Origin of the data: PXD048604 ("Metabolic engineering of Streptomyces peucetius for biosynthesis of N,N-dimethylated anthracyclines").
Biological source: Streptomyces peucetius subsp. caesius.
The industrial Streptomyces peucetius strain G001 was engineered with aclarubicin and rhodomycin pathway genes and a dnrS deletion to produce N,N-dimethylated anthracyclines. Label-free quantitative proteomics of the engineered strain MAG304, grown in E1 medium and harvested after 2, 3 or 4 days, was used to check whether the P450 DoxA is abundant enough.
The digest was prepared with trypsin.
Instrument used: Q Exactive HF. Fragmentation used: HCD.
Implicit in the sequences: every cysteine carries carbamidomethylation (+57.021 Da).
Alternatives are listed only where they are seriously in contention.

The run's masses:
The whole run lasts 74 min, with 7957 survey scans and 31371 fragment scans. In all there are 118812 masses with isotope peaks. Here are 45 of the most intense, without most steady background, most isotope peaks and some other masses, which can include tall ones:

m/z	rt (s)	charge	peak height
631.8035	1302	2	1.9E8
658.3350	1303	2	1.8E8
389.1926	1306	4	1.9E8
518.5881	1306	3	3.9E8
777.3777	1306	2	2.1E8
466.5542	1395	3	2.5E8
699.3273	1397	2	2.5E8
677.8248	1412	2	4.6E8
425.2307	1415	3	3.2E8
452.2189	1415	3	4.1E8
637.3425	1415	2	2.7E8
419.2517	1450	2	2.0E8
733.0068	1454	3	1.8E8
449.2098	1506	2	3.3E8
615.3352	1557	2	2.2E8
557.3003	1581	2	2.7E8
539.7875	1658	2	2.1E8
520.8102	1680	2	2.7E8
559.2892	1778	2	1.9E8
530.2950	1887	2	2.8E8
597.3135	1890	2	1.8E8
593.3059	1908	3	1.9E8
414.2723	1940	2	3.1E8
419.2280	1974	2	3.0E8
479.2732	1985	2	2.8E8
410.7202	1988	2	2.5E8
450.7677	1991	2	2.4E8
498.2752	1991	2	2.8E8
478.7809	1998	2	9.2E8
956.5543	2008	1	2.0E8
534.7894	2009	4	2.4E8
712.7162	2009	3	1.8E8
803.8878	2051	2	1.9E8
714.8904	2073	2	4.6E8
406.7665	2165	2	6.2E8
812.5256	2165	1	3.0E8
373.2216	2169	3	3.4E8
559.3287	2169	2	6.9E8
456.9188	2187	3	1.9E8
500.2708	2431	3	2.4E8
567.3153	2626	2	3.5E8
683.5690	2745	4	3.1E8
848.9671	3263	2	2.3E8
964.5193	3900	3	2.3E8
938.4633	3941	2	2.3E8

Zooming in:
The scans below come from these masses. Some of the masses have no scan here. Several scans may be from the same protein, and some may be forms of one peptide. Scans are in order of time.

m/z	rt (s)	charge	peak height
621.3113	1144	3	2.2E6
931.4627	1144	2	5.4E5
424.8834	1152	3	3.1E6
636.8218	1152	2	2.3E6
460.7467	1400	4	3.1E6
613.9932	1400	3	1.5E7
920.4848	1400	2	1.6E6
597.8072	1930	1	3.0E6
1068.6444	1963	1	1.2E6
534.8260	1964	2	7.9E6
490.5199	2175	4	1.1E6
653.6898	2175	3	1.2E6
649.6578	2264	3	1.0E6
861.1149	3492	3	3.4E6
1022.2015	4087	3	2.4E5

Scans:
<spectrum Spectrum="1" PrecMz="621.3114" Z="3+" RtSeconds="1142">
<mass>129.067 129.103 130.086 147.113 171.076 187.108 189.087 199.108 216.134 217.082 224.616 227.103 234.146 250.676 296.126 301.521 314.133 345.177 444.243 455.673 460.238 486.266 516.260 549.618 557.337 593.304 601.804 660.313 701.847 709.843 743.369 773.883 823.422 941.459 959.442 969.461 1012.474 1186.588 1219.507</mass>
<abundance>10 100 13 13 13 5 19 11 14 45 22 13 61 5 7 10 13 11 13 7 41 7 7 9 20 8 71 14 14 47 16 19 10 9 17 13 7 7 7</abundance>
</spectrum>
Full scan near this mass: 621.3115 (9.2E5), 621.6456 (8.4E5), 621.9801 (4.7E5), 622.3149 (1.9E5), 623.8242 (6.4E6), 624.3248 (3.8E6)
ID: TDVKTDVRTEEQPESK
Assignment confidence: 0.90
Peak identities: 147.11 = y1+ | 234.15 = y2+ | 460.24 = y4+ | 601.80 = y10++ | 709.84 = y12++ | 773.88 = y13++ | 516.26 = y13+++ | 823.42 = y14++ | 217.08 = b2+ | 444.24 = b4+ | 660.31 = b6+ | 701.85 = b12++ | 129.10 = y1-H2O+ | 130.09 = y1-NH3+ | 216.13 = y2-H2O+ | 345.18 = y3-H2O+ | 189.09 = a2+ | 199.11 = internal-PE-CO | 227.10 = internal-PE | 296.13 = internal-PES-H2O | 314.13 = internal-PES | 486.27 = internal-VRTE

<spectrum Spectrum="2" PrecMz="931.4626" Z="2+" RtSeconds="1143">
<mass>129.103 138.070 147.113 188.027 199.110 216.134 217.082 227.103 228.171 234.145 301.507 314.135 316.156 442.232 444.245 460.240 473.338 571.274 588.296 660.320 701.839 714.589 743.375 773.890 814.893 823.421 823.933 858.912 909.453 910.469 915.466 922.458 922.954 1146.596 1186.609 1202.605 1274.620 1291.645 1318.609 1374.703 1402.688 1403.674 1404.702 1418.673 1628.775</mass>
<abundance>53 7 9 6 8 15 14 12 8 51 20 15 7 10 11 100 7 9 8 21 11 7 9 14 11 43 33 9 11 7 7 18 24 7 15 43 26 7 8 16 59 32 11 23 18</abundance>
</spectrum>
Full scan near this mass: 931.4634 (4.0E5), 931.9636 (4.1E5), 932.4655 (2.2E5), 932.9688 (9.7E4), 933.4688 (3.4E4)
The same neutral mass as scan 1, at another charge and at about the same time. The peaks in common include that scan's b4+, b6+, b12++, y1+, y2+, y4+, y13++ and y14++.
ID: TDVKTDVRTEEQPESK
Assignment confidence: 0.99
Peak identities: 147.11 = y1+ | 234.15 = y2+ | 460.24 = y4+ | 588.30 = y5+ | 1202.61 = y10+ | 1418.67 = y12+ | 773.89 = y13++ | 823.42 = y14++ | 217.08 = b2+ | 444.25 = b4+ | 660.32 = b6+ | 1274.62 = b11+ | 1402.69 = b12+ | 701.84 = b12++ | 1628.78 = b14+ | 814.89 = b14++ | 129.10 = y1-H2O+ | 216.13 = y2-H2O+ | 442.23 = y4-H2O+ | 571.27 = y5-NH3+ | 922.46 = prec-H2O++ | 922.95 = prec-NH3++ | 199.11 = internal-PE-CO | 227.10 = internal-PE | 228.17 = internal-VK | 314.14 = internal-PES

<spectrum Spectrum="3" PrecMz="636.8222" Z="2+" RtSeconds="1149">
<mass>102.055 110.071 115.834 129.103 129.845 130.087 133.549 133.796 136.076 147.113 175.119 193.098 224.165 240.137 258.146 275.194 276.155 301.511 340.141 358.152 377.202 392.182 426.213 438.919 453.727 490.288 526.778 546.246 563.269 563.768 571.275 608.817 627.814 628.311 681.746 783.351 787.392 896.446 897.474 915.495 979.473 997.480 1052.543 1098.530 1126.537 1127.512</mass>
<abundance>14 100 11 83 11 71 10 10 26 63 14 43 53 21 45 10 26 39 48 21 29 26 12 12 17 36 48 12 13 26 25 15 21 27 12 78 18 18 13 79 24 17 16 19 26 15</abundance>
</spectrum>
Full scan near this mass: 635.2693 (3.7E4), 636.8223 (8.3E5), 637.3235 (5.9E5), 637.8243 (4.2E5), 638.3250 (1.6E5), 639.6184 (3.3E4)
ID: GYHGRPDLTEK
Assignment confidence: 0.99
Peak identities: 147.11 = y1+ | 276.16 = y2+ | 377.20 = y3+ | 490.29 = y4+ | 915.50 = y8+ | 1052.54 = y9+ | 526.78 = y9++ | 358.15 = b3+ | 571.28 = b5+ | 783.35 = b7+ | 392.18 = b7++ | 896.45 = b8+ | 997.48 = b9+ | 1126.54 = b10+ | 563.77 = b10++ | 129.10 = y1-H2O+ | 130.09 = y1-NH3+ | 258.15 = y2-H2O+ | 897.47 = y8-H2O+ | 340.14 = b3-H2O+ | 979.47 = b9-H2O+ | 193.10 = a2+ | 1098.53 = a10+ | 627.81 = prec-H2O++ | 628.31 = prec-NH3++ | 426.21 = internal-GRPD | 102.06 = imm. E | 110.07 = imm. H | 136.08 = imm. Y

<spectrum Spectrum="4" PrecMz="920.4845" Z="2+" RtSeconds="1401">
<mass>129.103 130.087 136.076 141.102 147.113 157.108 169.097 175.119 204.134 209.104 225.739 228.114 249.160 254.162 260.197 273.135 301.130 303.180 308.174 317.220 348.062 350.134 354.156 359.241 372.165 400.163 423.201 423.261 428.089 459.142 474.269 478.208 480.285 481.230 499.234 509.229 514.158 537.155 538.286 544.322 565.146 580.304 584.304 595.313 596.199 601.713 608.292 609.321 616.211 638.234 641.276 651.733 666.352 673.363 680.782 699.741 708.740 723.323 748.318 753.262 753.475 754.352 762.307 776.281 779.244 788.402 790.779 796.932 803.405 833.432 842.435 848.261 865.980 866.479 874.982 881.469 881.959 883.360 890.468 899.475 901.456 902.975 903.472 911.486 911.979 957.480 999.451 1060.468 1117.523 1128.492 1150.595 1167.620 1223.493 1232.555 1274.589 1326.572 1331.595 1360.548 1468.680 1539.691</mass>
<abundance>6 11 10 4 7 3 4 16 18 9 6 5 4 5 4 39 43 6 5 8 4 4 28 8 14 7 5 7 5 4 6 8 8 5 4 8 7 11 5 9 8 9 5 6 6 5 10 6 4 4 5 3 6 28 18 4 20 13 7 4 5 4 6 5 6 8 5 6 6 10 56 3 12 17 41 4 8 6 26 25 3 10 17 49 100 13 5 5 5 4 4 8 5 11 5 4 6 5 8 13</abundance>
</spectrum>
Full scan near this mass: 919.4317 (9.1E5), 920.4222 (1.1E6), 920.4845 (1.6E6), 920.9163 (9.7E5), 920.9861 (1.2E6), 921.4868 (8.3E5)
ID: RPAAAVVACRDEAVAQR
Assignment confidence: 0.90
Peak identities: 175.12 = y1+ | 303.18 = y2+ | 544.32 = y5+ | 673.36 = y6+ | 788.40 = y7+ | 842.44 = y16++ | 254.16 = b2+ | 1167.62 = b11+ | 584.30 = b11++ | 833.43 = b16++ | 157.11 = y1-H2O+ | 308.17 = b3-NH3+ | 1150.60 = b11-NH3+ | 911.49 = prec-H2O++ | 911.98 = prec-NH3++

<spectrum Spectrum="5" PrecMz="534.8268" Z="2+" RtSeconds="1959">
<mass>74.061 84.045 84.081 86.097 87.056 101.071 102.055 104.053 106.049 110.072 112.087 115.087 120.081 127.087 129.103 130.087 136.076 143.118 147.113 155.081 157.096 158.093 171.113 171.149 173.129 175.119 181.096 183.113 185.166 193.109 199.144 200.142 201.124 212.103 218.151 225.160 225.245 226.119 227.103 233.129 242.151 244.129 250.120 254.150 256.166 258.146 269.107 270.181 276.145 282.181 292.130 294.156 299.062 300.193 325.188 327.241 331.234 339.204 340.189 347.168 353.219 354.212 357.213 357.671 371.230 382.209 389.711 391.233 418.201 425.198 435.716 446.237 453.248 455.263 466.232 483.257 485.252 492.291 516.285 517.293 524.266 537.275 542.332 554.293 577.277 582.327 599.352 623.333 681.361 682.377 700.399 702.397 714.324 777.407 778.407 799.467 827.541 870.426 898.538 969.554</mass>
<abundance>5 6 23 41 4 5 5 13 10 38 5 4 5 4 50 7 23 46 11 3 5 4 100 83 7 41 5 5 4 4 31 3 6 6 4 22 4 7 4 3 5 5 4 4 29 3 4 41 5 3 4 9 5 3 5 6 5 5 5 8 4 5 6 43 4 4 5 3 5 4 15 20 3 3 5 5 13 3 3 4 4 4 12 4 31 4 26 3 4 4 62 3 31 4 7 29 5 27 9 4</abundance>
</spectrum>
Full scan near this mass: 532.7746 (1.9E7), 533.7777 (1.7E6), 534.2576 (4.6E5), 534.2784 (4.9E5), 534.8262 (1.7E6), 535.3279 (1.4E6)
ID: VAVVTGPNLAK
Assignment confidence: 0.99
Peak identities: 147.11 = y1+ | 218.15 = y2+ | 331.23 = y3+ | 542.33 = y5+ | 599.35 = y6+ | 700.40 = y7+ | 799.47 = y8+ | 898.54 = y9+ | 171.11 = b2+ | 270.18 = b3+ | 129.10 = y1-H2O+ | 130.09 = y1-NH3+ | 201.12 = y2-NH3+ | 582.33 = y6-NH3+ | 391.23 = y8-H2O++ | 143.12 = a2+ | 258.15 = internal-VTG | 282.18 = internal-VVT-H2O | 300.19 = internal-VVT | 325.19 = internal-PNL | 357.21 = internal-VVTG | 371.23 = internal-AVVT | 382.21 = internal-GPNL | 74.06 = imm. T | 84.08 = imm. K-NH3 | 86.10 = imm. L/I | 87.06 = imm. N

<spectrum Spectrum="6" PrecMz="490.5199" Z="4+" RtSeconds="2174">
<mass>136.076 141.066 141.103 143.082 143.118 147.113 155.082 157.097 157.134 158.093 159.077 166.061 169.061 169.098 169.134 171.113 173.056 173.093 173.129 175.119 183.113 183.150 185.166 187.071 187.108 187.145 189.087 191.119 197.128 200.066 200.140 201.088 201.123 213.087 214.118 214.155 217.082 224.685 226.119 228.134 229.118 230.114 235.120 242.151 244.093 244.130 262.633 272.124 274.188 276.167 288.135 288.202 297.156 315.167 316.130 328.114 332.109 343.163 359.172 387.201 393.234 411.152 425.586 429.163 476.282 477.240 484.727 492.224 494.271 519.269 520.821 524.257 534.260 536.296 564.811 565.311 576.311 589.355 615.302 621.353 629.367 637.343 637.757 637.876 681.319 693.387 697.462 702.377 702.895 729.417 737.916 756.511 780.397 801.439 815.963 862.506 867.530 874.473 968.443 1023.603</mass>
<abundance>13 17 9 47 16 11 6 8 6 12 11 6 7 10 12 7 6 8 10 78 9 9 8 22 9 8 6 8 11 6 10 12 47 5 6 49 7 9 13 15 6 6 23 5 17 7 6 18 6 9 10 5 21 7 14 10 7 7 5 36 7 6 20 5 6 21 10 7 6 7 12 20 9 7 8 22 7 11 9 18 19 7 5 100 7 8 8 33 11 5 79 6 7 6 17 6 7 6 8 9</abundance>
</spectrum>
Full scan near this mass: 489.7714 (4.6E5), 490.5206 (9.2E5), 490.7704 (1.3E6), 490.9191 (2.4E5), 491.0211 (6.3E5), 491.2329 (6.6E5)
ID: AAADGVAEPHQLQQLVRR
Assignment confidence: 0.90
Peak identities: 175.12 = y1+ | 520.82 = y8++ | 589.36 = y9++ | 393.23 = y9+++ | 637.88 = y10++ | 425.59 = y10+++ | 737.92 = y12++ | 815.96 = y14++ | 143.08 = b2+ | 214.12 = b3+ | 158.09 = y1-NH3+ | 1023.60 = y8-NH3+ | 629.37 = y10-NH3++ | 693.39 = y11-H2O++ | 228.13 = internal-GVA | 244.09 = internal-ADG | 272.12 = internal-DGV | 343.16 = internal-ADGV | 492.22 = internal-EPHQ

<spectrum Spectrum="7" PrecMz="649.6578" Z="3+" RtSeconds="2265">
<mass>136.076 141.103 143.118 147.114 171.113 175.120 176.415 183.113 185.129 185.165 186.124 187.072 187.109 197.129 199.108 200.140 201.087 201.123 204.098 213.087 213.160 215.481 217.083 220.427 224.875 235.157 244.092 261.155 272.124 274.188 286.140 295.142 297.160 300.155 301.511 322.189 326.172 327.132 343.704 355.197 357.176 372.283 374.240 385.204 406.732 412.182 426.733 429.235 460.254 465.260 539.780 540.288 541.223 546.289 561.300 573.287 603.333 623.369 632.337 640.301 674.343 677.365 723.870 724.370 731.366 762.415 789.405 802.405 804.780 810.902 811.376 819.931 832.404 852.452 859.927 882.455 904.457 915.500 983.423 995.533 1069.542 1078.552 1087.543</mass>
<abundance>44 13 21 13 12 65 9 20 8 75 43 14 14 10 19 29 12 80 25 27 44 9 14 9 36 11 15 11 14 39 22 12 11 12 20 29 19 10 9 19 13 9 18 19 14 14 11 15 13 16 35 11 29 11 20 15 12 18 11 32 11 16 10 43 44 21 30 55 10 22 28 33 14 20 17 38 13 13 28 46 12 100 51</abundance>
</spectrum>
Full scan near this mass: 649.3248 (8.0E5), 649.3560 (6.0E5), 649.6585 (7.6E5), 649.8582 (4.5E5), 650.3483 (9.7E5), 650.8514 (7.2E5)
ID: DLPN[+0.9840]GAAEVPEKYTGEVR isolated at M+1
Assignment confidence: 0.85
Peak identities: 175.12 = y1+ | 274.19 = y2+ | 460.25 = y4+ | 561.30 = y5+ | 724.37 = y6+ | 852.45 = y7+ | 426.73 = y7++ | 1078.55 = y9+ | 539.78 = y9++ | 810.90 = y15++ | 573.29 = y16+++ | 326.17 = b3+ | 640.30 = b7+ | 201.12 = a2+ | 244.09 = internal-N[+0.9840]GA | 272.12 = internal-AAE | 286.14 = internal-GEV | 300.16 = internal-AEV | 355.20 = internal-PEK | 412.18 = internal-PN[+0.9840]GAA | 541.22 = internal-PN[+0.9840]GAAE | 136.08 = imm. Y

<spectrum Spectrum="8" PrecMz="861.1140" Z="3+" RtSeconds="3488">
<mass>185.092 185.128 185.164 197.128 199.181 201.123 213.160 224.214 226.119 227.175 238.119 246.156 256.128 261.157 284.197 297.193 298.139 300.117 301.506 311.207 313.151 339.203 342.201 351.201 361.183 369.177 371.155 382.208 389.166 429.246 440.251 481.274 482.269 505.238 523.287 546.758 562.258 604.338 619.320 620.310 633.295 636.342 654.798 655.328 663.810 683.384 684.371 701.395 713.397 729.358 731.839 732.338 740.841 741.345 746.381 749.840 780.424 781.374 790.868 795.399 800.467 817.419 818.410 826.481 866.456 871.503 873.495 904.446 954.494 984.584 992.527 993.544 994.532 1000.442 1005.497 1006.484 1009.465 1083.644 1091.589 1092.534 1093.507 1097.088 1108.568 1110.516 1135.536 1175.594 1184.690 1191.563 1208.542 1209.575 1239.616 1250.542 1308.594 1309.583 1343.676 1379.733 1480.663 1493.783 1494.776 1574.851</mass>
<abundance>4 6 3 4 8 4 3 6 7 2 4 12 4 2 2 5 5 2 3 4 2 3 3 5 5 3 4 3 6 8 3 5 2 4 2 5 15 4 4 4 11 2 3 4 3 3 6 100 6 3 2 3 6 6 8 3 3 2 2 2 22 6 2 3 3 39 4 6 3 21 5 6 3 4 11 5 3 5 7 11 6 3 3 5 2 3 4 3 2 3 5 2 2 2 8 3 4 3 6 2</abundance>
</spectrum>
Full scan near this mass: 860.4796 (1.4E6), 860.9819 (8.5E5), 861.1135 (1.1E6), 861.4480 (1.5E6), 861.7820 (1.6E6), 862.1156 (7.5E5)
ID: ATTDPAEALHGADFTVLAVPSQTLR
Assignment confidence: 0.90
Peak identities: 604.34 = y5+ | 701.40 = y6+ | 351.20 = y6++ | 800.47 = y7+ | 871.50 = y8+ | 984.58 = y9+ | 1083.64 = y10+ | 1184.69 = y11+ | 1574.85 = y15+ | 1097.09 = y21++ | 389.17 = b4+ | 1135.54 = b12+ | 1250.54 = b13+ | 749.84 = b15++ | 683.38 = y6-H2O+ | 684.37 = y6-NH3+ | 342.20 = y6-H2O++ | 256.13 = b3-H2O+ | 371.16 = b4-H2O+ | 1480.66 = b15-H2O+ | 740.84 = b15-H2O++ | 185.09 = internal-PS | 185.13 = internal-AL | 185.16 = internal-VL-CO | 197.13 = internal-VP | 201.12 = internal-TV | 213.16 = internal-VL | 284.20 = internal-VLA | 298.14 = internal-PAE | 313.15 = internal-PSQ | 369.18 = internal-PAEA | 619.32 = internal-PAEALH | 741.35 = b15-H2O++ isotope

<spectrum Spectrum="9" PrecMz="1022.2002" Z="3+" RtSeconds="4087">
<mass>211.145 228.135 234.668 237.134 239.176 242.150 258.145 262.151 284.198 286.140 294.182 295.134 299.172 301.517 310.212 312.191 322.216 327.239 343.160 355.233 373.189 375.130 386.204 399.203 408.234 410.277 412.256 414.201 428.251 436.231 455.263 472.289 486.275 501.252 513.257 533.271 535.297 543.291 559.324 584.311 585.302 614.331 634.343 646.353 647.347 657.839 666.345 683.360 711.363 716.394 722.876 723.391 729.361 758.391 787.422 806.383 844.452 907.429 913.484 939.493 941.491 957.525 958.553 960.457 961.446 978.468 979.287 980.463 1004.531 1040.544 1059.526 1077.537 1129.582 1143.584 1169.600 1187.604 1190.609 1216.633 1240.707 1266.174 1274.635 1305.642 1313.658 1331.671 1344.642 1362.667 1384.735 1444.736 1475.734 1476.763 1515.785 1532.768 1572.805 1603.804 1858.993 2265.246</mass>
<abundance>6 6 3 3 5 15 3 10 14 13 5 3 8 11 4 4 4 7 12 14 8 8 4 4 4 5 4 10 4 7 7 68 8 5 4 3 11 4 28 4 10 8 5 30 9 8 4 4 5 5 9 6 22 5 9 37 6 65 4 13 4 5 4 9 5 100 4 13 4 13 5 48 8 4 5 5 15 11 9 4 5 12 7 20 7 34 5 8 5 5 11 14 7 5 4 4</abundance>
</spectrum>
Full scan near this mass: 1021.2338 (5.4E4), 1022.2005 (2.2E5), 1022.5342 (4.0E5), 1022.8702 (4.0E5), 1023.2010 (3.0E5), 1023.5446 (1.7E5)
ID: LGLAMGADP[+15.9949]LTFSGLAGLGDLVATCSSPLSR isolated at M+1
Assignment confidence: 0.90
Peak identities: 262.15 = y2+ | 472.29 = y4+ | 559.32 = y5+ | 646.35 = y6+ | 806.38 = y7+ | 907.43 = y8+ | 978.47 = y9+ | 1077.54 = y10+ | 1190.61 = y11+ | 1305.64 = y12+ | 1362.67 = y13+ | 1475.73 = y14+ | 1532.77 = y15+ | 1603.80 = y16+ | 284.20 = b3+ | 355.23 = b4+ | 486.28 = b5+ | 543.29 = b6+ | 614.33 = b7+ | 729.36 = b8+ | 455.26 = y4-NH3+ | 228.14 = y4-NH3++ | 960.46 = y9-H2O+ | 961.45 = y9-NH3+ | 1059.53 = y10-H2O+ | 1344.64 = y13-H2O+ | 327.24 = a4+ | 211.15 = internal-PL | 242.15 = internal-GLA | 258.15 = internal-SGL | 286.14 = internal-LGD | 299.17 = internal-GLAG | 343.16 = internal-GLGD | 373.19 = internal-GLAM

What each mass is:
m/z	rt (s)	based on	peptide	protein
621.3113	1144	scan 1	TDVKTDVRTEEQPESK	-
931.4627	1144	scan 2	TDVKTDVRTEEQPESK	-
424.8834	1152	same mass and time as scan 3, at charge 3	GYHGRPDLTEK	-
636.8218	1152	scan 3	GYHGRPDLTEK	-
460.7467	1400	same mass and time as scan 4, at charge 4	RPAAAVVACRDEAVAQR	gpsA
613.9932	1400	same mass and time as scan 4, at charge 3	RPAAAVVACRDEAVAQR	gpsA
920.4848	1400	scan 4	RPAAAVVACRDEAVAQR	gpsA
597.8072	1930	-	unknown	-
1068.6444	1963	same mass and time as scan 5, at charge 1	VAVVTGPNLAK	gpsA
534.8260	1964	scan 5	VAVVTGPNLAK	gpsA
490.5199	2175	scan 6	AAADGVAEPHQLQQLVRR	-
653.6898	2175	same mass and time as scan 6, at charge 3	AAADGVAEPHQLQQLVRR	-
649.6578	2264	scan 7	DLPN[+0.9840]GAAEVPEKYTGEVR isolated at M+1	-
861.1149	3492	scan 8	ATTDPAEALHGADFTVLAVPSQTLR	gpsA
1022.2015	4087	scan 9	LGLAMGADP[+15.9949]LTFSGLAGLGDLVATCSSPLSR isolated at M+1	gpsA

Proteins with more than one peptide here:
- Scans 4, 5, 8 and 9: 4 peptides of Glycerol-3-phosphate dehydrogenase [NAD(P)+] (gpsA, A0ABY6IG04). These scans cover residues 64-88, 134-144, 150-166 and 228-258 of its 336 residues.